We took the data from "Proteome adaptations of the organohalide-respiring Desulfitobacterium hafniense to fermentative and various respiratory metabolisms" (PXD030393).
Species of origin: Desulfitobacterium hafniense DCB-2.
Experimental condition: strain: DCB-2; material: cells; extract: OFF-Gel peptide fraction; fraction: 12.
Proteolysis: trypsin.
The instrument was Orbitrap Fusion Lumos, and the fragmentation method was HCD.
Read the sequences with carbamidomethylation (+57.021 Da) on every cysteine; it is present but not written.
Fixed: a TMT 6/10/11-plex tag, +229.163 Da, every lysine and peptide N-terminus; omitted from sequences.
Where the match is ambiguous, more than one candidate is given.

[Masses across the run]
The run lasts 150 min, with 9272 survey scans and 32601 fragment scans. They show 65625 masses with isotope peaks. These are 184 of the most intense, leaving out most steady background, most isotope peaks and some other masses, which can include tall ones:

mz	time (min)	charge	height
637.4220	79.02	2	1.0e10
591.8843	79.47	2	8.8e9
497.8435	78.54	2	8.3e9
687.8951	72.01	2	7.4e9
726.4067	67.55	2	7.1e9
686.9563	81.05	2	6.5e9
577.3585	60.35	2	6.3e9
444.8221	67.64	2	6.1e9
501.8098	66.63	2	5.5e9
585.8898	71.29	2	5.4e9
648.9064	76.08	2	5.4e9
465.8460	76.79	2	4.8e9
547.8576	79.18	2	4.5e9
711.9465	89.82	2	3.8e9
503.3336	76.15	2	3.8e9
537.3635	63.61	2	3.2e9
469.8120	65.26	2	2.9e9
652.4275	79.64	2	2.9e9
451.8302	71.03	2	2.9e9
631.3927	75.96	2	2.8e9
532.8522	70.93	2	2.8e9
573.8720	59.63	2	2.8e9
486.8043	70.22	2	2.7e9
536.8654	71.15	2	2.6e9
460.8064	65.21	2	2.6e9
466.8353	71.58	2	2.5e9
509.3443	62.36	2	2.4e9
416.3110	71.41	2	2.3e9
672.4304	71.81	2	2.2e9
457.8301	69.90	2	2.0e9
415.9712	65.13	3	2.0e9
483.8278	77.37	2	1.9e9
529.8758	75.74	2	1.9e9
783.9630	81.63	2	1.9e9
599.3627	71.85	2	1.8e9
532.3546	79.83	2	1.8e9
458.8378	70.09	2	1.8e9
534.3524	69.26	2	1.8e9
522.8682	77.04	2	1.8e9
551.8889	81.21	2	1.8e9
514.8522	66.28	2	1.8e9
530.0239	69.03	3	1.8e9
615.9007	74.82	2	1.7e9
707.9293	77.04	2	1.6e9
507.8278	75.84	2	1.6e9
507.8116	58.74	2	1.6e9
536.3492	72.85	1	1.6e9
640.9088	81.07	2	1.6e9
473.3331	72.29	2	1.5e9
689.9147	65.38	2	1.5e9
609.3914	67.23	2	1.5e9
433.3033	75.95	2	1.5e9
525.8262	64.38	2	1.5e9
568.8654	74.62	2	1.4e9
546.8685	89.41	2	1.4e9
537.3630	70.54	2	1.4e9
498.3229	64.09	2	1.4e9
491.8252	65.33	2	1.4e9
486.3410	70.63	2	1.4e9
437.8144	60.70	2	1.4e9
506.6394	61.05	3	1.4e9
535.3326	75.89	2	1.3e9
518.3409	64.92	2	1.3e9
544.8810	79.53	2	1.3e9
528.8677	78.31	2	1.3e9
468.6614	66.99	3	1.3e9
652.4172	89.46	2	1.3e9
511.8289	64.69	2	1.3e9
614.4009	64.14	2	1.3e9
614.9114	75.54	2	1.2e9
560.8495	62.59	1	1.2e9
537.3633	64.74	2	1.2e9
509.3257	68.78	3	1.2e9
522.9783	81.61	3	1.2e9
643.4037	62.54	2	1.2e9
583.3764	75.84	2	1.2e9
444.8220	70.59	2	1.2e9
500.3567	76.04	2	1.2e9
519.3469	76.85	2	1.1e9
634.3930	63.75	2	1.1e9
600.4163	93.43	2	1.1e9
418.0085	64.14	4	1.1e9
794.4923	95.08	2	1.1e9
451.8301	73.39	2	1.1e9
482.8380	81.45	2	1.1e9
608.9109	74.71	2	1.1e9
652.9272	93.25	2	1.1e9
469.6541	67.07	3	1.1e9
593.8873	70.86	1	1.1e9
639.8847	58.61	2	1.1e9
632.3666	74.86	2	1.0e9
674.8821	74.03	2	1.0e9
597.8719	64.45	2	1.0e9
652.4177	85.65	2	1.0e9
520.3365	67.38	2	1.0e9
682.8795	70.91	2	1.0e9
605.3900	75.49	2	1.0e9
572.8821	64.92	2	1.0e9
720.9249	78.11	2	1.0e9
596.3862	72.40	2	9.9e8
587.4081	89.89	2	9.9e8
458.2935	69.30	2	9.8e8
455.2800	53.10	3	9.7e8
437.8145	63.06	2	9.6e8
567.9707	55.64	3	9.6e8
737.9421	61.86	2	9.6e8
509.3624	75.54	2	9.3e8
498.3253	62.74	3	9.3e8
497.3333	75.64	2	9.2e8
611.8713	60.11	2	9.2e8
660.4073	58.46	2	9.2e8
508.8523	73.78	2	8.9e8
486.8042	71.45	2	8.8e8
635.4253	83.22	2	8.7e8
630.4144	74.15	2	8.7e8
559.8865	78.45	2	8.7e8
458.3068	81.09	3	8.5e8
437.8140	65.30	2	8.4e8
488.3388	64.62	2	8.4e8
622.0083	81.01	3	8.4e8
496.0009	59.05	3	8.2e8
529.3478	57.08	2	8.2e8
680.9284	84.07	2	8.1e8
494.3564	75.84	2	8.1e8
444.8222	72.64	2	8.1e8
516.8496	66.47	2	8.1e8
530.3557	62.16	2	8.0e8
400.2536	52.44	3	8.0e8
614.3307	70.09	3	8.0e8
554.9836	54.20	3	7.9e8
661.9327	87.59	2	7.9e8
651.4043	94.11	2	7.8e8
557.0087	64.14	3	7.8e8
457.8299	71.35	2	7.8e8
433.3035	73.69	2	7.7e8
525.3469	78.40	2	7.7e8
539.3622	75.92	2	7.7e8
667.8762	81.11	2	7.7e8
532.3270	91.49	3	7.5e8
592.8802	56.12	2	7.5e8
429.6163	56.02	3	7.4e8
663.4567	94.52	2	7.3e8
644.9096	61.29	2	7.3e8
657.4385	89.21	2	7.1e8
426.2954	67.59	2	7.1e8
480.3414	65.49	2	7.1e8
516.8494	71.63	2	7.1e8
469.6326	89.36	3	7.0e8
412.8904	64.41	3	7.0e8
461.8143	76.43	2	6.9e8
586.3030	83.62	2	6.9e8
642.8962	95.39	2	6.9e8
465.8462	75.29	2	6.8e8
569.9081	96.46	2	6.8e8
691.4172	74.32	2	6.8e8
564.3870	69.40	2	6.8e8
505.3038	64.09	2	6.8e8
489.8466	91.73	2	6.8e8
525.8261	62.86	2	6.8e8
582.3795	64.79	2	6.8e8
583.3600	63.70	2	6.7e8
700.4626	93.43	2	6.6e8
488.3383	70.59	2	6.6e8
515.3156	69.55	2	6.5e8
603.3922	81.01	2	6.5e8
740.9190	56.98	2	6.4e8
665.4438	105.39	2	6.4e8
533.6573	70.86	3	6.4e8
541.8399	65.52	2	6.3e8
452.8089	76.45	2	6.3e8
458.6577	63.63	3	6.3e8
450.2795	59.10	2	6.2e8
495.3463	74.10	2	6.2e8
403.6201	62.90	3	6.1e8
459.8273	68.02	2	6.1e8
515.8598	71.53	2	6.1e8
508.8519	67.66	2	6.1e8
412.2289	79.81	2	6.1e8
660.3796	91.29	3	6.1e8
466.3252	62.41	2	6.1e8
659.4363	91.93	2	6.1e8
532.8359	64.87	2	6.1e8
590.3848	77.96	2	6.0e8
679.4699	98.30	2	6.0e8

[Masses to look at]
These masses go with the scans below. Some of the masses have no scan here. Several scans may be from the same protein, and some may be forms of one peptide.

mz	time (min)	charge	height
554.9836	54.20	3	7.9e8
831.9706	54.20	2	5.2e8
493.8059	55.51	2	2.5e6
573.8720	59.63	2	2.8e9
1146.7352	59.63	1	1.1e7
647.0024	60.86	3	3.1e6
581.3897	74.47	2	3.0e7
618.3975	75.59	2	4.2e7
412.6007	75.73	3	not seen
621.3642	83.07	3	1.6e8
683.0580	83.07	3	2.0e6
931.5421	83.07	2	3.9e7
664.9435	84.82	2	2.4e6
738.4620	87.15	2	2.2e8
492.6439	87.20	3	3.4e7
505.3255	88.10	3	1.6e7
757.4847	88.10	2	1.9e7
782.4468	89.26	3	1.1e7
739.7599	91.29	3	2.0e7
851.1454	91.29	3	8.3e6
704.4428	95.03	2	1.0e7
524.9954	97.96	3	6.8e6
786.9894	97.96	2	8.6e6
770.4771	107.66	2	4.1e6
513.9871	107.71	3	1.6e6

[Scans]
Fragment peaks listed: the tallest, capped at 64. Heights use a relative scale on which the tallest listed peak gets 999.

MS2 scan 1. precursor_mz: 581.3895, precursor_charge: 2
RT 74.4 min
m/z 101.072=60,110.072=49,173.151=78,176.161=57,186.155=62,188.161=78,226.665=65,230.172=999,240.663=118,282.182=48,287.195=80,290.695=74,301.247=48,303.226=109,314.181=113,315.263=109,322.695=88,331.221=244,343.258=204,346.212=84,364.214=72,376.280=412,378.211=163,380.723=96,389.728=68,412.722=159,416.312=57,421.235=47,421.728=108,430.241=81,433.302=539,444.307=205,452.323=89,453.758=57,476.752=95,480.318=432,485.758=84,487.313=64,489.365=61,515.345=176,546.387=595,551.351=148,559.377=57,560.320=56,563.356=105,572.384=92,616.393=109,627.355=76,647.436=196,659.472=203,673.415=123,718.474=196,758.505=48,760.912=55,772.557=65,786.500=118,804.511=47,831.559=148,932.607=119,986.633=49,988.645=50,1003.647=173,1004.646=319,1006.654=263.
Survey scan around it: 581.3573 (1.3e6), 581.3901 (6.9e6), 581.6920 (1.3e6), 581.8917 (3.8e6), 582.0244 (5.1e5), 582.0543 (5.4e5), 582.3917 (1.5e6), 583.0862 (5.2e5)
Peak assignments: 376.28 is y1 | 489.37 is y2 | 546.39 is y3 | 647.44 is y4 | 718.47 is y5 | 831.56 is y6 | 331.22 is b1 | 444.31 is b2 | 515.35 is b3 | 616.39 is b4 | 673.42 is b5 | 786.50 is b6 | 303.23 is a1 | 416.31 is a2 | 758.51 is a6 | 572.38 is p-H2O(2+) | 230.17 is tag ion
Match: TLATGLK (confidence 99%)
Protein: DUF1490 domain-containing protein (Dhaf_1943, B8FR68)

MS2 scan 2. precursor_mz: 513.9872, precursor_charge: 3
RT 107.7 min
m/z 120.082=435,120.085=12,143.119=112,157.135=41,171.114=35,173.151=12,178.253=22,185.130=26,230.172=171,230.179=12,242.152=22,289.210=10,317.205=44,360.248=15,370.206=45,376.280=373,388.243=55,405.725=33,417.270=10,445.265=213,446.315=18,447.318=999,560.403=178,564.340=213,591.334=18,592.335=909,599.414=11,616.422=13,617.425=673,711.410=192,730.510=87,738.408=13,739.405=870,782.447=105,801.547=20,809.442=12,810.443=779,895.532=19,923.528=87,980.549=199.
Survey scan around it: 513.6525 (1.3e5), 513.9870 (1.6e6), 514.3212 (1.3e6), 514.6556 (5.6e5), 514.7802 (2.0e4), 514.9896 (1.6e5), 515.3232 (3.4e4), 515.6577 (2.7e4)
Peak assignments: 376.28 is y1 | 447.32 is y2 | 560.40 is y3 | 617.43 is y4 | 730.51 is y5 | 801.55 is y6 | 317.21 is b1 | 388.24 is b2 | 445.27 is b3 | 592.34 is b4 | 739.41 is b5 | 810.44 is b6 | 923.53 is b7 | 980.55 is b8 | 599.41 is y4-H2O | 289.21 is a1 | 360.25 is a2 | 417.27 is a3 | 564.34 is a4 | 711.41 is a5 | 782.45 is a6 | 895.53 is a7 | 143.12 is internal-LG-CO | 157.14 is internal-AL-CO | 171.11 is internal-LG | 185.13 is internal-AL | 242.15 is internal-ALG | 120.08 is imm(F) | 230.17 is tag ion
Match: SAGFFALGIAK (confidence 99%)
Protein: 2-succinyl-5-enolpyruvyl-6-hydroxy-3-cyclohexene-1-carboxylate synthase (menD, B8FTY8)

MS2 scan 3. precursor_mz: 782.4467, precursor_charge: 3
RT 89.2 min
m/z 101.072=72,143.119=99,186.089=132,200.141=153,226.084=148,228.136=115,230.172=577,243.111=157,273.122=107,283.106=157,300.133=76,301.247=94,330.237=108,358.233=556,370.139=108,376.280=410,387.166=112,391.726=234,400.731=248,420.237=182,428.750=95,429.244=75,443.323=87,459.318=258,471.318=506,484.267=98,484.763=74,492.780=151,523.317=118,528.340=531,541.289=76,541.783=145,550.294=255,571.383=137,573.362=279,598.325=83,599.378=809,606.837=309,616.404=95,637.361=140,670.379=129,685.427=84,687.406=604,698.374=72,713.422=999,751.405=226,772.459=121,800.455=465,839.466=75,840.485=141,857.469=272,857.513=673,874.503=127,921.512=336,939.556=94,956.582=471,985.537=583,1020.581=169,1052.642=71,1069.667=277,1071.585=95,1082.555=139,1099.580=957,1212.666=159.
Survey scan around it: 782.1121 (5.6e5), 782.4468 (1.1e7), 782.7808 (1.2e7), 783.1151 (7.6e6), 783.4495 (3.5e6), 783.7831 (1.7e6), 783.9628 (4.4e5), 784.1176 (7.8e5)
Peak assignments: 376.28 is y1 | 523.32 is y2 | 637.36 is y3 | 751.41 is y4 | 921.51 is y6 | 1020.58 is y7 | 358.23 is b1 | 471.32 is b2 | 528.34 is b3 | 599.38 is b4 | 713.42 is b5 | 800.46 is b6 | 857.47 is b7 | 985.54 is b8 | 1099.58 is b9 | 1212.67 is b10 | 459.32 is y2-CH4SO | 573.36 is y3-CH4SO | 687.41 is y4-CH4SO | 857.51 is y6-CH4SO | 956.58 is y7-CH4SO | 1069.67 is y8-CH4SO | 839.47 is b7-H2O | 1082.56 is b9-NH3 | 330.24 is a1 | 443.32 is a2 | 571.38 is a4 | 685.43 is a5 | 772.46 is a6 | 1071.59 is a9 | 186.09 is internal-AN | 200.14 is internal-NI-CO | 228.14 is internal-NI | 243.11 is internal-QN | 273.12 is internal-ANS | 300.13 is internal-GQN | 387.17 is internal-NSGQ | 101.07 is imm(Q) | 230.17 is tag ion
Match: QIGANSGQNILVGINNM[Oxidation]K (confidence 99%)
Protein: Flagellin (Dhaf_4189, B8FTV4)

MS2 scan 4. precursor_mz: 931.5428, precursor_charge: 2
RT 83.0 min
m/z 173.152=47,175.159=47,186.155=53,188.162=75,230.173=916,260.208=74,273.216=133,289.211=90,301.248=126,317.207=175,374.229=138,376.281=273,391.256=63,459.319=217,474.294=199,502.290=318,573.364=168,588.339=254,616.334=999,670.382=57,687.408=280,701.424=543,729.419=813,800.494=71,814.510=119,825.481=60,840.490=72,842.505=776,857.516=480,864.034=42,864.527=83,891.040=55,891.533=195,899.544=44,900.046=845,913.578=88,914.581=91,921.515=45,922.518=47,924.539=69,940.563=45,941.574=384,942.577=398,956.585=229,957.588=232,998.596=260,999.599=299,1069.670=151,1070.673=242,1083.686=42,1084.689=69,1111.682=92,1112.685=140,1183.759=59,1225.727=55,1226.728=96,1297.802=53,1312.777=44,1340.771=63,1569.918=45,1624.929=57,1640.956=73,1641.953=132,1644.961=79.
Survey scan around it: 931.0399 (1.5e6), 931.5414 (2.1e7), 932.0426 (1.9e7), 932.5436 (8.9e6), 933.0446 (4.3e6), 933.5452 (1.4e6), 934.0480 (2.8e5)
Against scan 3, the neutral mass is about 483.25 Da lighter. The peaks in common include that scan's y1 and y6. Shifted by that mass: that scan's b6 to 317.21 (b1 here), b7 to 374.23 (b2 here), b8 to 502.29 (b3 here), b9 to 616.33 (b4 here), b10 to 729.42 (b5 here).
Peak assignments: 376.28 is y1 | 921.52 is y6 | 317.21 is b1 | 374.23 is b2 | 502.29 is b3 | 616.33 is b4 | 729.42 is b5 | 842.51 is b6 | 941.57 is b7 | 998.60 is b8 | 1111.68 is b9 | 1225.73 is b10 | 459.32 is y2-CH4SO | 573.36 is y3-CH4SO | 687.41 is y4-CH4SO | 800.49 is y5-CH4SO | 857.52 is y6-CH4SO | 956.59 is y7-CH4SO | 1069.67 is y8-CH4SO | 825.48 is b6-NH3 | 924.54 is b7-NH3 | 289.21 is a1 | 474.29 is a3 | 588.34 is a4 | 701.42 is a5 | 814.51 is a6 | 913.58 is a7 | 1083.69 is a9 | 899.54 is p-CH4SO(2+) | 230.17 is tag ion | 914.58 is a7 isotope | 922.52 is y6 isotope | 942.58 is b7 isotope | 957.59 is y7-CH4SO isotope | 999.60 is b8 isotope
Match: SGQNILVGINNM[Oxidation]K (confidence 99%)
Protein: Flagellin (Dhaf_4189, B8FTV4)

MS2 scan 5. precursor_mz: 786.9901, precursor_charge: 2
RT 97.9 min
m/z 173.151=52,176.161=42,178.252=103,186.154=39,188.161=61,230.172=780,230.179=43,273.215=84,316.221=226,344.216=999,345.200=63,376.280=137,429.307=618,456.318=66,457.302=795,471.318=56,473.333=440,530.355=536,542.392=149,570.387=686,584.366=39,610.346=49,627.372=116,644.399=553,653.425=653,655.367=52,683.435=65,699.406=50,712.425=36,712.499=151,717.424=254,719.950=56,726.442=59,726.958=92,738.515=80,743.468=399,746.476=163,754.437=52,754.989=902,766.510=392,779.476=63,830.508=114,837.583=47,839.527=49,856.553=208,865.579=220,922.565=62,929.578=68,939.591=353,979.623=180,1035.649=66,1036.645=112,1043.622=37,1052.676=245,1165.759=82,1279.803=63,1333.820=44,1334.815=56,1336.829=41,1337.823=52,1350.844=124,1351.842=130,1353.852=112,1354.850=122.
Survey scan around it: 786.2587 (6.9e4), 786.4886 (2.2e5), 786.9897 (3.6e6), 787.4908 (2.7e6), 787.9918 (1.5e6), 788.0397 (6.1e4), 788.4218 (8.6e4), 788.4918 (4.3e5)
Peak assignments: 376.28 is y1 | 473.33 is y2 | 530.36 is y3 | 644.40 is y4 | 743.47 is y5 | 856.55 is y6 | 344.22 is b1 | 457.30 is b2 | 570.39 is b3 | 717.42 is b4 | 830.51 is b5 | 929.58 is b6 | 1043.62 is b7 | 627.37 is y4-NH3 | 726.44 is y5-NH3 | 839.53 is y6-NH3 | 939.59 is y7-CH4SO | 1052.68 is y8-CH4SO | 1165.76 is y9-CH4SO | 653.43 is b4-CH4SO | 699.41 is b4-H2O | 766.51 is b5-CH4SO | 865.58 is b6-CH4SO | 979.62 is b7-CH4SO | 1036.65 is b8-CH4SO | 316.22 is a1 | 429.31 is a2 | 542.39 is a3 | 754.99 is p-CH4SO(2+) | 230.17 is tag ion
Match: NILM[Oxidation]IVNGPK (confidence 99%)
Protein: Glucosamine-6-phosphate deaminase (Dhaf_1549, B8FP74)

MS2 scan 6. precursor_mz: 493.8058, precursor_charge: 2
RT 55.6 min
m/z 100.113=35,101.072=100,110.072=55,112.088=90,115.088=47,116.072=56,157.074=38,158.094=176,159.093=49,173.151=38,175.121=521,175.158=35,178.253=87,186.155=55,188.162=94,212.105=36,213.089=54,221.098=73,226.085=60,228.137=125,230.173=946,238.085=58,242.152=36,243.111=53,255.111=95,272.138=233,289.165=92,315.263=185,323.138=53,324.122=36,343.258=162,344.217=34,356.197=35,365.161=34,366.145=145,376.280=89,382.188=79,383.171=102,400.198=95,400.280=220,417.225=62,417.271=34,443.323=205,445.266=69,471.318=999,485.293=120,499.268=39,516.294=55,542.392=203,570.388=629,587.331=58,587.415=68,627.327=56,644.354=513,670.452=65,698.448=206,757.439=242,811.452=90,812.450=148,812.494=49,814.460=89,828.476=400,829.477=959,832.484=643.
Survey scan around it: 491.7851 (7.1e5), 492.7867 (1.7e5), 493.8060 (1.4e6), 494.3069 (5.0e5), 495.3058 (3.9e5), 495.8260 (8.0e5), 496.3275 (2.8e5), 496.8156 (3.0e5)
Peak assignments: 175.12 is y1 | 289.17 is y2 | 417.23 is y3 | 516.29 is y4 | 587.33 is y5 | 644.35 is y6 | 343.26 is b1 | 400.28 is b2 | 471.32 is b3 | 570.39 is b4 | 698.45 is b5 | 812.49 is b6 | 158.09 is y1-NH3 | 272.14 is y2-NH3 | 400.20 is y3-NH3 | 499.27 is y4-NH3 | 627.33 is y6-NH3 | 315.26 is a1 | 443.32 is a3 | 542.39 is a4 | 670.45 is a5 | 485.29 is p-NH3(2+) | 228.14 is internal-VQ | 243.11 is internal-QN | 356.20 is internal-GAVQ | 101.07 is imm(Q) | 112.09 is imm(R-NH3) | 230.17 is tag ion
Match: LGAVQNR (confidence 99%)
Protein: Flagellin (Dhaf_4189, B8FTV4)

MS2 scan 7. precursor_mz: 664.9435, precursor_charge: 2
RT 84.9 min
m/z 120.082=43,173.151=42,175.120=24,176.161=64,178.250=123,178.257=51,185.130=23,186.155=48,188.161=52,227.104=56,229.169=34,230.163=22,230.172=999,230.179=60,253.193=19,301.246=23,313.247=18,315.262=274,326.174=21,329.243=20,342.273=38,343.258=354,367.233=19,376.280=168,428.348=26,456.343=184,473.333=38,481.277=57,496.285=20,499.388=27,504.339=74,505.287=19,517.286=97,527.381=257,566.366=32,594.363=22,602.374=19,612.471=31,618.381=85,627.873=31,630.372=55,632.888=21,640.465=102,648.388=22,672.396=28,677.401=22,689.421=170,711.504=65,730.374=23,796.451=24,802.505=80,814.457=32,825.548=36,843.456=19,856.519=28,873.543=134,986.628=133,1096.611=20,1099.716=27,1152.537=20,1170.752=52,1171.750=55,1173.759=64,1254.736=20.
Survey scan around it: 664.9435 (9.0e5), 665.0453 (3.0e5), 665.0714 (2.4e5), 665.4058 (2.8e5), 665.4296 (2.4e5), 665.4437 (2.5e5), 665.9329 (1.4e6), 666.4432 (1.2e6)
Peak assignments: 376.28 is y1 | 504.34 is y2 | 618.38 is y3 | 689.42 is y4 | 802.51 is y5 | 873.54 is y6 | 986.63 is y7 | 343.26 is b1 | 456.34 is b2 | 527.38 is b3 | 640.47 is b4 | 711.50 is b5 | 825.55 is b6 | 672.40 is y4-NH3 | 856.52 is y6-NH3 | 315.26 is a1 | 428.35 is a2 | 499.39 is a3 | 612.47 is a4 | 185.13 is internal-IA | 230.17 is tag ion
Match: IIAIANQK (confidence 99%)
Protein: Sporulation initiation inhibitor protein Soj (Dhaf_4954, B8G0L0)

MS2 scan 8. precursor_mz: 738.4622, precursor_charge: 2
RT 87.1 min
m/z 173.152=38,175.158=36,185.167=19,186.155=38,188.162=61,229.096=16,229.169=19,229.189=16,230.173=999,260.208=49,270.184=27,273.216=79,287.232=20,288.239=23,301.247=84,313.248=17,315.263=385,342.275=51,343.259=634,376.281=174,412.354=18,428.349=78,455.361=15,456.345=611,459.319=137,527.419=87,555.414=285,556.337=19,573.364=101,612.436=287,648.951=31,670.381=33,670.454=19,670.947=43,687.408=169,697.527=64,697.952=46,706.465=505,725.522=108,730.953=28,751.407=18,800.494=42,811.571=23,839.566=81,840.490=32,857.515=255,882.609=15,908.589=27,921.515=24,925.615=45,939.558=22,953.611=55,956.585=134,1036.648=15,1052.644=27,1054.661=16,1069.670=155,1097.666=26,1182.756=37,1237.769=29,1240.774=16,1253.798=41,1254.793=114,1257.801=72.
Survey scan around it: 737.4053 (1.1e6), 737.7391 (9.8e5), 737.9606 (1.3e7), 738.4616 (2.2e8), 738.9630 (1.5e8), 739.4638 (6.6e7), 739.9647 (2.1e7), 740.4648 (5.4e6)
Relative to scan 4, the neutral mass is about 386.16 Da lighter. Shared peaks include that scan's y1 and y6. Shifted by that mass: scan 4's b5 to 343.26 (b1 here), b6 to 456.35 (b2 here), b7 to 555.41 (b3 here), b8 to 612.44 (b4 here), b9 to 725.52 (b5 here).
Peak assignments: 376.28 is y1 | 751.41 is y4 | 921.52 is y6 | 343.26 is b1 | 456.35 is b2 | 555.41 is b3 | 612.44 is b4 | 725.52 is b5 | 839.57 is b6 | 953.61 is b7 | 459.32 is y2-CH4SO | 573.36 is y3-CH4SO | 687.41 is y4-CH4SO | 800.49 is y5-CH4SO | 857.52 is y6-CH4SO | 956.59 is y7-CH4SO | 1069.67 is y8-CH4SO | 1036.65 is b8-CH4SO | 315.26 is a1 | 428.35 is a2 | 527.42 is a3 | 697.53 is a5 | 811.57 is a6 | 925.62 is a7 | 706.47 is p-CH4SO(2+) | 229.10 is internal-NN | 270.18 is internal-LVG | 230.17 is tag ion
Match: ILVGINNM[Oxidation]K (confidence 99%)
Protein: Flagellin (Dhaf_4189, B8FTV4)

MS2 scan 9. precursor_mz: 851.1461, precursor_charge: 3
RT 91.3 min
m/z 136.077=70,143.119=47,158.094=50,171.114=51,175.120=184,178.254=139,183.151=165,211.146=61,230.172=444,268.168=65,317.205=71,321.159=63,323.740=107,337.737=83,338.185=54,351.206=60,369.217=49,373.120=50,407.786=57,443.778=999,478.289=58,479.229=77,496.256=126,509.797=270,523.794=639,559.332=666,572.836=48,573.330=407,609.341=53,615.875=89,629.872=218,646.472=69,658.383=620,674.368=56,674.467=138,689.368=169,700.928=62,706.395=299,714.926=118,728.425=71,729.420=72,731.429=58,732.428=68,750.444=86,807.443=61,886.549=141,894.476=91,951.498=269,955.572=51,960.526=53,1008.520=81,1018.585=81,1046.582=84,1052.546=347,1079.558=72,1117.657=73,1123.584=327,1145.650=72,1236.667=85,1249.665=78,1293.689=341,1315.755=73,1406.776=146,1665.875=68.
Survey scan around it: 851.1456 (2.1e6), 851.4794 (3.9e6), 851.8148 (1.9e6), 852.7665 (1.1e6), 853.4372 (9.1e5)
Peak assignments: 175.12 is y1 | 338.19 is y2 | 496.26 is y4 | 609.34 is y5 | 706.40 is y6 | 807.44 is y7 | 894.48 is y8 | 951.50 is y9 | 1052.55 is y10 | 1123.58 is y11 | 1236.67 is y12 | 1293.69 is y13 | 1406.78 is y14 | 1665.88 is y16 | 317.21 is b1 | 674.47 is b2 | 337.74 is b2(2+) | 886.55 is b4 | 443.78 is b4(2+) | 1046.58 is b5 | 523.79 is b5(2+) | 1145.65 is b6 | 573.33 is b6(2+) | 629.87 is b7(2+) | 1315.76 is b8 | 658.38 is b8(2+) | 714.93 is b9(2+) | 750.44 is b10(2+) | 158.09 is y1-NH3 | 321.16 is y2-NH3 | 479.23 is y4-NH3 | 689.37 is y6-NH3 | 646.47 is a2 | 1018.59 is a5 | 1117.66 is a6 | 143.12 is internal-LG-CO | 171.11 is internal-LG | 183.15 is internal-PI-CO | 211.15 is internal-PI | 268.17 is internal-PIG | 369.22 is internal-TPIG | 373.12 is internal-PDC | 136.08 is imm(Y) | 230.17 is tag ion
Match: SKPDCVLGLATGSTPIGTYR (confidence 99%)
Protein: Glucosamine-6-phosphate deaminase (Dhaf_1549, B8FP74)

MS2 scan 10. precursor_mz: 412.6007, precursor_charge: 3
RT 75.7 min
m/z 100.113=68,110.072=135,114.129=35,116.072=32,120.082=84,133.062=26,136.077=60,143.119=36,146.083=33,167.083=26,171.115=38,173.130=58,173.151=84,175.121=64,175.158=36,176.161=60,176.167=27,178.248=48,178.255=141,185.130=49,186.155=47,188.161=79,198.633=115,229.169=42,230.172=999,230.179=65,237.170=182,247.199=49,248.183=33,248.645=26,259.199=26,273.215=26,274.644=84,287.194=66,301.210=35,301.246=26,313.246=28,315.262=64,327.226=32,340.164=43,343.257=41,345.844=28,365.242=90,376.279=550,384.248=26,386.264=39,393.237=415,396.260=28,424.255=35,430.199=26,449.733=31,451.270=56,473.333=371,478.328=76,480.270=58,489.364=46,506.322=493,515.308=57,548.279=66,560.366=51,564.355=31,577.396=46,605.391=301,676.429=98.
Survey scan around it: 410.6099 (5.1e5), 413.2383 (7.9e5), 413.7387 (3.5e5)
Peak assignments: 376.28 is y1 | 473.33 is y2 | 237.17 is y2(2+) | 560.37 is y3 | 393.24 is b1 | 506.32 is b2 | 605.39 is b3 | 676.43 is b4 | 365.24 is a1 | 478.33 is a2 | 577.40 is a3 | 143.12 is internal-VA-CO | 171.12 is internal-VA | 136.08 is imm(Y) | 230.17 is tag ion
Match: YLVASPK (confidence 98%)
Protein: 2-succinyl-5-enolpyruvyl-6-hydroxy-3-cyclohexene-1-carboxylate synthase (menD, B8FTY8)

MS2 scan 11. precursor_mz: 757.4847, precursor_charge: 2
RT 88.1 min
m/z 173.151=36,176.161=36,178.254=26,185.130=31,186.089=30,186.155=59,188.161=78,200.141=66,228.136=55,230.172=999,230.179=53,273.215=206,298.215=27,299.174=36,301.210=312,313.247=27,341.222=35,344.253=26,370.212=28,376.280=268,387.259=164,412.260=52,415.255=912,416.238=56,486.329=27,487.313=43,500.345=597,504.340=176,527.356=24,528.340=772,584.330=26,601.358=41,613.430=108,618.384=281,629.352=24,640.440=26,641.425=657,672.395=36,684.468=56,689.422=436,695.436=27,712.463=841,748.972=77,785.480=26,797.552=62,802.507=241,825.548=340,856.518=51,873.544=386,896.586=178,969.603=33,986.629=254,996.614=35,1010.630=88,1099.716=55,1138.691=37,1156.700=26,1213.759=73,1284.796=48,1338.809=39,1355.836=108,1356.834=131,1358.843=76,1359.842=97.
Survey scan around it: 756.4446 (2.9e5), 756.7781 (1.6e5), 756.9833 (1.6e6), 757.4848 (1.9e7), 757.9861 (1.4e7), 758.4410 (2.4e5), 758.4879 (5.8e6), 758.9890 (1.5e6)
Compared with scan 7, the neutral mass is about 185.08 Da heavier. The peaks in common include scan 7's y1, y2, y3, y4, y5, y6 and y7. Moved by the same mass: that scan's b1 to 528.34 (b3 here), b2 to 641.43 (b4 here), b3 to 712.46 (b5 here), b4 to 825.55 (b6 here), b5 to 896.59 (b7 here).
Peak assignments: 376.28 is y1 | 504.34 is y2 | 618.38 is y3 | 689.42 is y4 | 802.51 is y5 | 873.54 is y6 | 986.63 is y7 | 1099.72 is y8 | 1213.76 is y9 | 301.21 is b1 | 415.26 is b2 | 528.34 is b3 | 641.43 is b4 | 712.46 is b5 | 825.55 is b6 | 896.59 is b7 | 1010.63 is b8 | 1138.69 is b9 | 486.33 is y2-H2O | 487.31 is y2-NH3 | 601.36 is y3-NH3 | 672.40 is y4-NH3 | 785.48 is y5-NH3 | 856.52 is y6-NH3 | 969.60 is y7-NH3 | 695.44 is b5-NH3 | 273.22 is a1 | 387.26 is a2 | 500.35 is a3 | 613.43 is a4 | 684.47 is a5 | 797.55 is a6 | 748.97 is p-NH3(2+) | 185.13 is internal-IA | 186.09 is internal-AN | 200.14 is internal-NI-CO | 228.14 is internal-NI | 298.22 is internal-IIA | 299.17 is internal-IAN | 341.22 is internal-NII | 370.21 is internal-AIAN | 412.26 is internal-NIIA | 230.17 is tag ion
Match: ANIIAIANQK (confidence 99%)
Protein: Sporulation initiation inhibitor protein Soj (Dhaf_4954, B8G0L0)

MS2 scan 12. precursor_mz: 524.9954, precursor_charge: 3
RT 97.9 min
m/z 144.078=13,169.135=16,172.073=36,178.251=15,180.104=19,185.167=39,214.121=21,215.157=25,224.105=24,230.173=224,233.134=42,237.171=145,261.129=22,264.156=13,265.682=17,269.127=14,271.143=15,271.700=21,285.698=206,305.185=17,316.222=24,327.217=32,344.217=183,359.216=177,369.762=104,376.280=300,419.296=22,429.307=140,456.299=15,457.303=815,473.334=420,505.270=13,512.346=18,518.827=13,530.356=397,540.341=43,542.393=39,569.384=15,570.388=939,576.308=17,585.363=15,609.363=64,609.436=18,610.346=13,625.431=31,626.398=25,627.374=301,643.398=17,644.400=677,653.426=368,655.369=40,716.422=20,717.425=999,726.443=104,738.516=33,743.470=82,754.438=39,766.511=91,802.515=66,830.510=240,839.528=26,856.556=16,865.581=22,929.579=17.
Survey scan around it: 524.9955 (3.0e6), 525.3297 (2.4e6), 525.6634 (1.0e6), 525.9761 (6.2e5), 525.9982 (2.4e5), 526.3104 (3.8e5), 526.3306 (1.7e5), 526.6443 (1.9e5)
Same neutral mass as scan 5, at another charge and at about the same time. The peaks in common include that scan's b5, b6, y1, y2, y3, y4, y5 and y6.
Peak assignments: 376.28 is y1 | 473.33 is y2 | 237.17 is y2(2+) | 530.36 is y3 | 265.68 is y3(2+) | 644.40 is y4 | 743.47 is y5 | 856.56 is y6 | 344.22 is b1 | 457.30 is b2 | 570.39 is b3 | 717.43 is b4 | 830.51 is b5 | 929.58 is b6 | 512.35 is y3-H2O | 627.37 is y4-NH3 | 726.44 is y5-NH3 | 839.53 is y6-NH3 | 653.43 is b4-CH4SO | 766.51 is b5-CH4SO | 865.58 is b6-CH4SO | 316.22 is a1 | 429.31 is a2 | 542.39 is a3 | 802.52 is a5 | 144.08 is internal-NG-CO | 172.07 is internal-NG | 214.12 is internal-VN | 233.13 is internal-LM[Oxidation]-CO | 261.13 is internal-LM[Oxidation] | 269.13 is internal-NGP | 271.14 is internal-VNG | 230.17 is tag ion
Match: NILM[Oxidation]IVNGPK (confidence 99%)
Protein: Glucosamine-6-phosphate deaminase (Dhaf_1549, B8FP74)

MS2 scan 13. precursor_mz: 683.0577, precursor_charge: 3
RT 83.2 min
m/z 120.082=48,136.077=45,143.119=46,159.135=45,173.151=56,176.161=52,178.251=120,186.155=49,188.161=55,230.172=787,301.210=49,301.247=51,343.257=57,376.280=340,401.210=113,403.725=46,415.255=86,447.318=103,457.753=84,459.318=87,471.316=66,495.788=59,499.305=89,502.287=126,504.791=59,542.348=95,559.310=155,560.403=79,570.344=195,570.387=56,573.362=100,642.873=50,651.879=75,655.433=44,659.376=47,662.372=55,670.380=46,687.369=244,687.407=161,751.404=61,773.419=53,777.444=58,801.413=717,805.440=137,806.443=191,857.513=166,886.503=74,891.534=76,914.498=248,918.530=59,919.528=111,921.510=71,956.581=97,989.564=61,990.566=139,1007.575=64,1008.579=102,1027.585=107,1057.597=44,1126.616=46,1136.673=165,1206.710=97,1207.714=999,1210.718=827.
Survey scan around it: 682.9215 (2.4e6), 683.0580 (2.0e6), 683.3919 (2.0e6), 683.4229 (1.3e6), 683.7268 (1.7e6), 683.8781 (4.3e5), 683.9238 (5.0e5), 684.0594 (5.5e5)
Against scan 4, the neutral mass is about 185.08 Da heavier. The two peak together, so the shorter may have broken off the longer in the ion source. Recurring here: scan 4's y1 and y6. Moved by the same mass: scan 4's b1 to 502.29 (b3 here), b2 to 559.31 (b4 here), b3 to 687.37 (b5 here), b4 to 801.41 (b6 here), b5 to 914.50 (b7 here).
Peak assignments: 376.28 is y1 | 751.40 is y4 | 921.51 is y6 | 301.21 is b1 | 415.26 is b2 | 502.29 is b3 | 559.31 is b4 | 687.37 is b5 | 801.41 is b6 | 914.50 is b7 | 1027.59 is b8 | 459.32 is y2-CH4SO | 573.36 is y3-CH4SO | 687.41 is y4-CH4SO | 857.51 is y6-CH4SO | 956.58 is y7-CH4SO | 659.38 is a5 | 773.42 is a6 | 886.50 is a7 | 230.17 is tag ion
Match: ANSGQNILVGINNM[Oxidation]K (confidence 99%)
Protein: Flagellin (Dhaf_4189, B8FTV4)

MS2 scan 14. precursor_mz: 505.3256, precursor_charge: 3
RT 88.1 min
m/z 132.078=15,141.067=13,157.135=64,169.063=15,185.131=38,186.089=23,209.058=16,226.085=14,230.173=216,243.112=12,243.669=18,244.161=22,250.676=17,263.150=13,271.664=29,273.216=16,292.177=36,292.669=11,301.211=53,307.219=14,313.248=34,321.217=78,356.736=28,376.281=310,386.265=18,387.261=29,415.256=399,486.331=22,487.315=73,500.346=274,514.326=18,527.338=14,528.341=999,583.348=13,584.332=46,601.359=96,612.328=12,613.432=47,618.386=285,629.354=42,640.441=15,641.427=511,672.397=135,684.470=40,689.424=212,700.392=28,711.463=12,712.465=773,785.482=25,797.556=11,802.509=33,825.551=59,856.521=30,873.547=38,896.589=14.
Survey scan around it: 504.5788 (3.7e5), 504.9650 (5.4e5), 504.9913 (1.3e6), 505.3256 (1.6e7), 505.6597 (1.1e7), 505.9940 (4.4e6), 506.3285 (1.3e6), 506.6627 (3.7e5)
The same neutral mass as scan 11, in a different charge state and at about the same time. Recurring here: that scan's b5, b6, b7, y1, y3, y4, y5 and y6.
Peak assignments: 376.28 is y1 | 618.39 is y3 | 689.42 is y4 | 802.51 is y5 | 873.55 is y6 | 301.21 is b1 | 415.26 is b2 | 528.34 is b3 | 641.43 is b4 | 712.47 is b5 | 825.55 is b6 | 896.59 is b7 | 486.33 is y2-H2O | 487.32 is y2-NH3 | 244.16 is y2-NH3(2+) | 601.36 is y3-NH3 | 672.40 is y4-NH3 | 785.48 is y5-NH3 | 856.52 is y6-NH3 | 273.22 is a1 | 387.26 is a2 | 500.35 is a3 | 613.43 is a4 | 684.47 is a5 | 797.56 is a6 | 157.14 is internal-IA-CO | 185.13 is internal-IA | 186.09 is internal-AN | 243.11 is internal-NQ | 230.17 is tag ion
Match: ANIIAIANQK (confidence 99%)
Protein: Sporulation initiation inhibitor protein Soj (Dhaf_4954, B8G0L0)

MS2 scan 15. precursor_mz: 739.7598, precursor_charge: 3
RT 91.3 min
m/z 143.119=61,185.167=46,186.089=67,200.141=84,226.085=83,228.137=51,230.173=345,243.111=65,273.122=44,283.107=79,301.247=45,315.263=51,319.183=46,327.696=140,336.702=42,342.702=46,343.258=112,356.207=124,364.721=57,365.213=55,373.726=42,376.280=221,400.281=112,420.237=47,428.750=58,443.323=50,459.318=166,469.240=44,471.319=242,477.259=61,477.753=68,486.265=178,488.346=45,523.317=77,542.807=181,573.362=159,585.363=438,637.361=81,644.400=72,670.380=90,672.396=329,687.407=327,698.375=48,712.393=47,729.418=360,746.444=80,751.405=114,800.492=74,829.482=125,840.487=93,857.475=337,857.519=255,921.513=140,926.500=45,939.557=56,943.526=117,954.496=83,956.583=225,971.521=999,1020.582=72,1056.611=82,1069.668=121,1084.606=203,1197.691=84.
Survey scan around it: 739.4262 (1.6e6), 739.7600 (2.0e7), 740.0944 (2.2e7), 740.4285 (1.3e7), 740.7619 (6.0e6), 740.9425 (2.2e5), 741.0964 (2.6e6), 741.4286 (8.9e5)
Compared with scan 3, the neutral mass is about 128.06 Da lighter. The peaks in common include that scan's y1, y2, y3, y4, y6 and y7. Moved by the same mass: that scan's b2 to 343.26 (b1 here), b3 to 400.28 (b2 here), b4 to 471.32 (b3 here), b5 to 585.36 (b4 here), b6 to 672.40 (b5 here).
Peak assignments: 376.28 is y1 | 523.32 is y2 | 637.36 is y3 | 319.18 is y3(2+) | 751.41 is y4 | 921.51 is y6 | 1020.58 is y7 | 343.26 is b1 | 400.28 is b2 | 471.32 is b3 | 585.36 is b4 | 672.40 is b5 | 729.42 is b6 | 857.48 is b7 | 971.52 is b8 | 1084.61 is b9 | 1197.69 is b10 | 459.32 is y2-CH4SO | 573.36 is y3-CH4SO | 687.41 is y4-CH4SO | 800.49 is y5-CH4SO | 857.52 is y6-CH4SO | 956.58 is y7-CH4SO | 1069.67 is y8-CH4SO | 712.39 is b6-NH3 | 954.50 is b8-NH3 | 315.26 is a1 | 443.32 is a3 | 644.40 is a5 | 829.48 is a7 | 943.53 is a8 | 1056.61 is a9 | 186.09 is internal-AN | 200.14 is internal-NI-CO | 228.14 is internal-NI | 243.11 is internal-QN | 273.12 is internal-ANS | 230.17 is tag ion
Match: IGANSGQNILVGINNM[Oxidation]K (confidence 99%)
Protein: Flagellin (Dhaf_4189, B8FTV4)

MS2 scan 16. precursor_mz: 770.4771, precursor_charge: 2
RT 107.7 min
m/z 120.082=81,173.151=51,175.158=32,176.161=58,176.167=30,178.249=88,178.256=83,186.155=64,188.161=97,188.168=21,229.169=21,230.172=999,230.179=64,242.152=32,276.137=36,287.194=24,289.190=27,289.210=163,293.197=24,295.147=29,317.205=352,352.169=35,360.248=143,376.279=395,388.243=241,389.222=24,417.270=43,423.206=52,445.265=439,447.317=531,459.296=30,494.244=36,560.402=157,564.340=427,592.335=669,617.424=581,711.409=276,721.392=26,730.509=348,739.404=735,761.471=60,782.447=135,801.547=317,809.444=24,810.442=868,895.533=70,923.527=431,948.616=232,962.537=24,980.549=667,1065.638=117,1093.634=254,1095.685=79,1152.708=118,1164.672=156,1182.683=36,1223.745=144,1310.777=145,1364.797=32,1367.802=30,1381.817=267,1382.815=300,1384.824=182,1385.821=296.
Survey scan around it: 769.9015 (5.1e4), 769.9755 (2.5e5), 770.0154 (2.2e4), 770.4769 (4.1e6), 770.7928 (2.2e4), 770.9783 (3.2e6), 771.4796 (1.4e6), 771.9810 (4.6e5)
Same neutral mass as scan 2, at another charge and at about the same time. The peaks in common include that scan's b7, b8, y1, y2, y3, y4, y5 and y6.
Peak assignments: 376.28 is y1 | 447.32 is y2 | 560.40 is y3 | 617.42 is y4 | 730.51 is y5 | 801.55 is y6 | 948.62 is y7 | 1095.69 is y8 | 1152.71 is y9 | 1223.75 is y10 | 317.21 is b1 | 388.24 is b2 | 445.27 is b3 | 592.34 is b4 | 739.40 is b5 | 810.44 is b6 | 923.53 is b7 | 980.55 is b8 | 1093.63 is b9 | 1164.67 is b10 | 721.39 is b5-H2O | 962.54 is b8-H2O | 289.21 is a1 | 360.25 is a2 | 417.27 is a3 | 564.34 is a4 | 711.41 is a5 | 782.45 is a6 | 895.53 is a7 | 1065.64 is a9 | 761.47 is p-H2O(2+) | 242.15 is internal-ALG | 276.14 is internal-AGF | 295.15 is internal-FF | 352.17 is internal-GFF | 389.22 is internal-FALG | 423.21 is internal-AGFF | 120.08 is imm(F) | 230.17 is tag ion
Match: SAGFFALGIAK (confidence 99%)
Protein: 2-succinyl-5-enolpyruvyl-6-hydroxy-3-cyclohexene-1-carboxylate synthase (menD, B8FTY8)

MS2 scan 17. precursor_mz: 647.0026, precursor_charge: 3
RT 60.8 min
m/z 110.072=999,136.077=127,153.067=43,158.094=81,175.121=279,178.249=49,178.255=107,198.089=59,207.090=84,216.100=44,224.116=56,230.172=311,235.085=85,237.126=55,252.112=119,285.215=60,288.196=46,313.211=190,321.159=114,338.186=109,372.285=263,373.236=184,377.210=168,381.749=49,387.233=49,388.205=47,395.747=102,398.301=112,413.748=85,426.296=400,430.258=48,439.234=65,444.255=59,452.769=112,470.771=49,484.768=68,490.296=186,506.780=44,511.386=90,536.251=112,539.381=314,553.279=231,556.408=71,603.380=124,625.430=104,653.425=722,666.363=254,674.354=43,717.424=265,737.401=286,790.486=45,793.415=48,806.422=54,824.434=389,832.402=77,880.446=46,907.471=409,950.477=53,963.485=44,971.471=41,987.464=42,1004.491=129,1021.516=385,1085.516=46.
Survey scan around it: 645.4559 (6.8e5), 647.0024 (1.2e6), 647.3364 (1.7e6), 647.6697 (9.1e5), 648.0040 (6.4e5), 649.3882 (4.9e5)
Peak assignments: 175.12 is y1 | 338.19 is y2 | 439.23 is y3 | 553.28 is y4 | 666.36 is y5 | 737.40 is y6 | 824.43 is y7 | 971.47 is y8 | 1085.52 is y9 | 377.21 is b1 | 490.30 is b2 | 603.38 is b3 | 717.42 is b4 | 484.77 is b6(2+) | 158.09 is y1-NH3 | 321.16 is y2-NH3 | 536.25 is y4-NH3 | 806.42 is y7-H2O | 907.47 is y8-CH4SO | 1021.52 is y9-CH4SO | 426.30 is b2-CH4SO | 539.38 is b3-CH4SO | 653.43 is b4-CH4SO | 790.49 is b5-CH4SO | 198.09 is internal-NT-H2O | 216.10 is internal-NT | 224.12 is internal-NH-CO | 252.11 is internal-NH | 110.07 is imm(H) | 136.08 is imm(Y) | 230.17 is tag ion
Match: M[Oxidation]IINHNM[Oxidation]SAINTYR (confidence 99%)
Protein: Flagellin (Dhaf_4189, B8FTV4)

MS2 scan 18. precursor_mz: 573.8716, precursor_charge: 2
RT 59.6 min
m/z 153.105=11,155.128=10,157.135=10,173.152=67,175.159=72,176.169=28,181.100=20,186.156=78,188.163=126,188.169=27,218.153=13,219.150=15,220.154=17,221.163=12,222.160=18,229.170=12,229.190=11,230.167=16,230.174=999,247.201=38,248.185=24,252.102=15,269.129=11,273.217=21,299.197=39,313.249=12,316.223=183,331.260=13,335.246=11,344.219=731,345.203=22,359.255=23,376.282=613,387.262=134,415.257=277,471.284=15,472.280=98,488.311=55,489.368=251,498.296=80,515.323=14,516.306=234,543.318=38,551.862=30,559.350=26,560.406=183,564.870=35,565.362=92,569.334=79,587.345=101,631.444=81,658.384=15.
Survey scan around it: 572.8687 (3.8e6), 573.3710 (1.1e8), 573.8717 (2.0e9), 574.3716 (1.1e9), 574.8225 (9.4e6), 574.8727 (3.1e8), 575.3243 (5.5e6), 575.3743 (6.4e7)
Peak assignments: 376.28 is y1 | 489.37 is y2 | 560.41 is y3 | 631.44 is y4 | 316.22 is y4(2+) | 344.22 is b1 | 415.26 is b2 | 516.31 is b3 | 587.35 is b4 | 658.38 is b5 | 359.26 is y1-NH3 | 498.30 is b3-H2O | 569.33 is b4-H2O | 387.26 is a2 | 488.31 is a3 | 559.35 is a4 | 564.87 is p-H2O(2+) | 565.36 is p-NH3(2+) | 230.17 is tag ion
Match: NATAAIK (confidence 99%)
Protein: Flagellin (Dhaf_4189, B8FTV4)

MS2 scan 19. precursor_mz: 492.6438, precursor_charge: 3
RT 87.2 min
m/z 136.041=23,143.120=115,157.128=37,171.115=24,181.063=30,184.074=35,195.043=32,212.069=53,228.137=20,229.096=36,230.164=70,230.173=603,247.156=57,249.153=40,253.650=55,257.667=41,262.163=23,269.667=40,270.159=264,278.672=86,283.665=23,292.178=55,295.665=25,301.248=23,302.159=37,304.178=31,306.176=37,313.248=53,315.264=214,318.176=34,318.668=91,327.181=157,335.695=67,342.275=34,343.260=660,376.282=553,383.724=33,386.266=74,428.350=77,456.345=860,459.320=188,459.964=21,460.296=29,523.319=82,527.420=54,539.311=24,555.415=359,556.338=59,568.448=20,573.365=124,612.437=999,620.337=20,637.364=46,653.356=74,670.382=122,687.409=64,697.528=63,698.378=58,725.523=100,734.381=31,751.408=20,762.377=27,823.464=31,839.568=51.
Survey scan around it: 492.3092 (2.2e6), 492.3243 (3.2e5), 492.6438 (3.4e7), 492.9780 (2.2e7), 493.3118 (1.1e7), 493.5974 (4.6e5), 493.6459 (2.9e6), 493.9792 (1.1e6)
The same neutral mass as scan 8, at another charge and at about the same time. Recurring here: scan 8's b1, b2, b3, b4, b5, b6, y1 and y4.
Peak assignments: 376.28 is y1 | 523.32 is y2 | 262.16 is y2(2+) | 637.36 is y3 | 751.41 is y4 | 343.26 is b1 | 456.35 is b2 | 555.42 is b3 | 612.44 is b4 | 725.52 is b5 | 839.57 is b6 | 459.32 is y2-CH4SO | 230.16 is y2-CH4SO(2+) | 253.65 is y2-NH3(2+) | 573.37 is y3-CH4SO | 620.34 is y3-NH3 | 687.41 is y4-CH4SO | 734.38 is y4-NH3 | 315.26 is a1 | 428.35 is a2 | 527.42 is a3 | 697.53 is a5 | 143.12 is internal-GI-CO | 171.12 is internal-GI | 228.14 is internal-IN | 229.10 is internal-NN | 230.17 is tag ion
Match: ILVGINNM[Oxidation]K (confidence 99%)
Protein: Flagellin (Dhaf_4189, B8FTV4)

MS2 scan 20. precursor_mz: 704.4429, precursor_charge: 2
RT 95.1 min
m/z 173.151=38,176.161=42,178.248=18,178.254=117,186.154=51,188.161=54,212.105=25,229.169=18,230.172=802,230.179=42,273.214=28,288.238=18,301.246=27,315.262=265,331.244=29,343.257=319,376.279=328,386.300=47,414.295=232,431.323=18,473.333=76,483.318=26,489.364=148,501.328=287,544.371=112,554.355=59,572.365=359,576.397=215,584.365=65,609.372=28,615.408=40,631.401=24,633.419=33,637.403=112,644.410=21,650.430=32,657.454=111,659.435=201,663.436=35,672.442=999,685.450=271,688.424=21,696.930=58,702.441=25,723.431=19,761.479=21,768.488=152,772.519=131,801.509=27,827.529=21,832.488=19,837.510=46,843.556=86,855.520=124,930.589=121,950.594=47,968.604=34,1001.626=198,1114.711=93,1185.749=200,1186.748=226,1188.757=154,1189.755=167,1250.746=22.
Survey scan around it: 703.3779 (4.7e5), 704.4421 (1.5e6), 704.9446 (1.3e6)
Peak assignments: 376.28 is y1 | 489.36 is y2 | 576.40 is y3 | 723.43 is y4 | 343.26 is b1 | 414.30 is b2 | 501.33 is b3 | 572.37 is b4 | 685.45 is b5 | 832.49 is b6 | 659.44 is y4-CH4SO | 772.52 is y5-CH4SO | 843.56 is y6-CH4SO | 930.59 is y7-CH4SO | 1001.63 is y8-CH4SO | 483.32 is b3-H2O | 554.36 is b4-H2O | 768.49 is b6-CH4SO | 855.52 is b7-CH4SO | 968.60 is b8-CH4SO | 315.26 is a1 | 386.30 is a2 | 473.33 is a3 | 544.37 is a4 | 657.45 is a5 | 672.44 is p-CH4SO(2+) | 230.17 is tag ion
Match: LASALM[Oxidation]SIK (confidence 99%)
Protein: Sporulation initiation inhibitor protein Soj (Dhaf_4954, B8G0L0)

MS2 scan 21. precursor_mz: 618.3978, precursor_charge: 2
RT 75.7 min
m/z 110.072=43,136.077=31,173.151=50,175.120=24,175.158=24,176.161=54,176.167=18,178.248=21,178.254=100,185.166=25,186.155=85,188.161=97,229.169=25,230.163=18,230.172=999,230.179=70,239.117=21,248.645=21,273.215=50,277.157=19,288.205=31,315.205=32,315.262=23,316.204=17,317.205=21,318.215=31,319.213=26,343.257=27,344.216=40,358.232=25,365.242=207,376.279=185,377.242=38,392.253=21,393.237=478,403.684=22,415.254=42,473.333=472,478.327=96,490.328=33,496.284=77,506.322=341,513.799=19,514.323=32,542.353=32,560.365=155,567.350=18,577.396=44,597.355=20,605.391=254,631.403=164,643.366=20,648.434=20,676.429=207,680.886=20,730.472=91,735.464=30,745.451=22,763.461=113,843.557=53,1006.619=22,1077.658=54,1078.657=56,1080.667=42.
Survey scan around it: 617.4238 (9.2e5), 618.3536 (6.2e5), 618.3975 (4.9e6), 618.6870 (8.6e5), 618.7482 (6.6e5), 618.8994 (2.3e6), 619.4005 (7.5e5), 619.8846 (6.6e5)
The same neutral mass as scan 10, in a different charge state and at about the same time. The peaks in common include scan 10's b1, b2, b3, b4, y1, y2 and y3.
Peak assignments: 376.28 is y1 | 473.33 is y2 | 560.37 is y3 | 631.40 is y4 | 316.20 is y4(2+) | 730.47 is y5 | 843.56 is y6 | 393.24 is b1 | 506.32 is b2 | 605.39 is b3 | 676.43 is b4 | 763.46 is b5 | 542.35 is y3-H2O | 745.45 is b5-H2O | 365.24 is a1 | 478.33 is a2 | 577.40 is a3 | 648.43 is a4 | 735.46 is a5 | 136.08 is imm(Y) | 230.17 is tag ion
Match: YLVASPK (confidence 99%)
Protein: 2-succinyl-5-enolpyruvyl-6-hydroxy-3-cyclohexene-1-carboxylate synthase (menD, B8FTY8)

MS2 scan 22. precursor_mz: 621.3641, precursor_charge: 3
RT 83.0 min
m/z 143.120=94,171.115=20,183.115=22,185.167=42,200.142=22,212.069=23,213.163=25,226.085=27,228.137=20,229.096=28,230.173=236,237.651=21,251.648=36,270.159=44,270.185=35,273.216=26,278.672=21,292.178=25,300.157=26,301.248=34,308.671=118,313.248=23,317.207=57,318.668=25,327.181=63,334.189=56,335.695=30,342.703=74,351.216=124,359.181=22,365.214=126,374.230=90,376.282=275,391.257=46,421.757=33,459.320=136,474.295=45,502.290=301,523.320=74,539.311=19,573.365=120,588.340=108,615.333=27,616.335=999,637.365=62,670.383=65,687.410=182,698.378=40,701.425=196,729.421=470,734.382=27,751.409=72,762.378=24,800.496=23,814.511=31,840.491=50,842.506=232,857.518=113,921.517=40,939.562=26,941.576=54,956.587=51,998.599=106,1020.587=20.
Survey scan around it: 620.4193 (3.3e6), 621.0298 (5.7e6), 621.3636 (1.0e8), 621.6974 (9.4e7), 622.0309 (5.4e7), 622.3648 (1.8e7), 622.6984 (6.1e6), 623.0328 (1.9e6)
The same neutral mass as scan 4, in a different charge state and at about the same time. Shared peaks include scan 4's b3, b4, b5, b6, b7, b8, y1 and y6.
Peak assignments: 376.28 is y1 | 523.32 is y2 | 637.37 is y3 | 751.41 is y4 | 921.52 is y6 | 1020.59 is y7 | 317.21 is b1 | 374.23 is b2 | 502.29 is b3 | 616.34 is b4 | 729.42 is b5 | 842.51 is b6 | 941.58 is b7 | 998.60 is b8 | 459.32 is y2-CH4SO | 573.37 is y3-CH4SO | 687.41 is y4-CH4SO | 734.38 is y4-NH3 | 800.50 is y5-CH4SO | 857.52 is y6-CH4SO | 956.59 is y7-CH4SO | 474.30 is a3 | 588.34 is a4 | 701.43 is a5 | 814.51 is a6 | 143.12 is internal-GI-CO | 171.12 is internal-GI | 185.17 is internal-LV-CO | 200.14 is internal-NI-CO | 213.16 is internal-LV | 228.14 is internal-NI | 229.10 is internal-NN | 270.19 is internal-LVG | 230.17 is tag ion
Match: SGQNILVGINNM[Oxidation]K (confidence 99%)
Protein: Flagellin (Dhaf_4189, B8FTV4)

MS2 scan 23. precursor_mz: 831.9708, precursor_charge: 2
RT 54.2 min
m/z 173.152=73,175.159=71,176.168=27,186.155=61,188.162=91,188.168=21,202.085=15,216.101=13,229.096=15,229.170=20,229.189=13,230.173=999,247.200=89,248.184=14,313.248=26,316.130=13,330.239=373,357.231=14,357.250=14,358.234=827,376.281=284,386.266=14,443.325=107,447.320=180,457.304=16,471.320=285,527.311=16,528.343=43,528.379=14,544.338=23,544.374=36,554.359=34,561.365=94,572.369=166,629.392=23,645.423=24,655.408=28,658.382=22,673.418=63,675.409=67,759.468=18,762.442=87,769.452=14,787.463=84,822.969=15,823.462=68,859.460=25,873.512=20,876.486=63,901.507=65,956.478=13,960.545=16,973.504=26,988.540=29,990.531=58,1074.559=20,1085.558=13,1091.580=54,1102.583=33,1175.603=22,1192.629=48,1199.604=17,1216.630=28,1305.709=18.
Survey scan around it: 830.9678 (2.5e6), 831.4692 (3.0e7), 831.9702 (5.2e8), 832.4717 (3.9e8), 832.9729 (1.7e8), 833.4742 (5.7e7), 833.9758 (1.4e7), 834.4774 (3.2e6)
Peak assignments: 376.28 is y1 | 447.32 is y2 | 561.37 is y3 | 675.41 is y4 | 762.44 is y5 | 876.49 is y6 | 990.53 is y7 | 1091.58 is y8 | 1192.63 is y9 | 1305.71 is y10 | 358.23 is b1 | 471.32 is b2 | 572.37 is b3 | 673.42 is b4 | 787.46 is b5 | 901.51 is b6 | 988.54 is b7 | 1102.58 is b8 | 1216.63 is b9 | 544.34 is y3-NH3 | 658.38 is y4-NH3 | 859.46 is y6-NH3 | 973.50 is y7-NH3 | 1074.56 is y8-NH3 | 1175.60 is y9-NH3 | 554.36 is b3-H2O | 655.41 is b4-H2O | 769.45 is b5-H2O | 1085.56 is b8-NH3 | 1199.60 is b9-NH3 | 330.24 is a1 | 443.33 is a2 | 544.37 is a3 | 645.42 is a4 | 759.47 is a5 | 873.51 is a6 | 960.55 is a7 | 822.97 is p-H2O(2+) | 823.46 is p-NH3(2+) | 202.09 is internal-NS | 216.10 is internal-TN | 229.10 is internal-NN | 316.13 is internal-NNS | 230.17 is tag ion
Match: QLTTNNSNNAK (confidence 99%)
Protein: Flagellin (Dhaf_4189, B8FTV4)

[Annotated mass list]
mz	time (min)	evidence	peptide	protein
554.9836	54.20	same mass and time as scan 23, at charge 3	QLTTNNSNNAK	Flagellin (B8FTV4)
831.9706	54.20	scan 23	QLTTNNSNNAK	Flagellin (B8FTV4)
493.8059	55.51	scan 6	LGAVQNR	Flagellin (B8FTV4)
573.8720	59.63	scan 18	NATAAIK	Flagellin (B8FTV4)
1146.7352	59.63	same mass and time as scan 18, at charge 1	NATAAIK	Flagellin (B8FTV4)
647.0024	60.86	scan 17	M[Oxidation]IINHNM[Oxidation]SAINTYR	Flagellin (B8FTV4)
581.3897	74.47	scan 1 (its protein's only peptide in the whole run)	TLATGLK	DUF1490 domain-containing protein (B8FR68) (rests on one peptide)
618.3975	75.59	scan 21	YLVASPK	menD
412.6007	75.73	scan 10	YLVASPK	menD
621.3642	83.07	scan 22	SGQNILVGINNM[Oxidation]K	Flagellin (B8FTV4)
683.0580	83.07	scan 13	ANSGQNILVGINNM[Oxidation]K	Flagellin (B8FTV4)
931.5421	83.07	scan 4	SGQNILVGINNM[Oxidation]K	Flagellin (B8FTV4)
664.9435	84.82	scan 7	IIAIANQK	Sporulation initiation inhibitor protein Soj (B8G0L0)
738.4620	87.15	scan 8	ILVGINNM[Oxidation]K	Flagellin (B8FTV4)
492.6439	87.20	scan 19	ILVGINNM[Oxidation]K	Flagellin (B8FTV4)
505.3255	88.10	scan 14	ANIIAIANQK	Sporulation initiation inhibitor protein Soj (B8G0L0)
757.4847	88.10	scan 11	ANIIAIANQK	Sporulation initiation inhibitor protein Soj (B8G0L0)
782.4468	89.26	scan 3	QIGANSGQNILVGINNM[Oxidation]K	Flagellin (B8FTV4)
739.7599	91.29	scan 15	IGANSGQNILVGINNM[Oxidation]K	Flagellin (B8FTV4)
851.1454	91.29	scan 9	SKPDCVLGLATGSTPIGTYR	Glucosamine-6-phosphate deaminase (B8FP74)
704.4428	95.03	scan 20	LASALM[Oxidation]SIK	Sporulation initiation inhibitor protein Soj (B8G0L0)
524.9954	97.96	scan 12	NILM[Oxidation]IVNGPK	Glucosamine-6-phosphate deaminase (B8FP74)
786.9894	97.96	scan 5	NILM[Oxidation]IVNGPK	Glucosamine-6-phosphate deaminase (B8FP74)
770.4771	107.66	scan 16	SAGFFALGIAK	menD
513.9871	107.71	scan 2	SAGFFALGIAK	menD

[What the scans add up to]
- Scans 2, 10, 16 and 21: 2 peptides of 2-succinyl-5-enolpyruvyl-6-hydroxy-3-cyclohexene-1-carboxylate synthase (menD, B8FTY8). These scans cover residues 50-60 and 318-324 of its 550 residues.
- Scans 3, 4, 6, 8, 13, 15, 17, 18, 19, 22 and 23: 9 peptides of Flagellin (Dhaf_4189, B8FTV4). These scans cover residues 1-25, 256-273, 294-300 and 316-322 of its 385 residues.
- Scans 5, 9 and 12: 2 peptides of Glucosamine-6-phosphate deaminase (Dhaf_1549, B8FP74). These scans cover residues 26-45 and 203-212 of its 271 residues.
- Scans 7, 11, 14 and 20: 3 peptides of Sporulation initiation inhibitor protein Soj (Dhaf_4954, B8G0L0). These scans cover residues 2-11 and 108-116 of its 253 residues.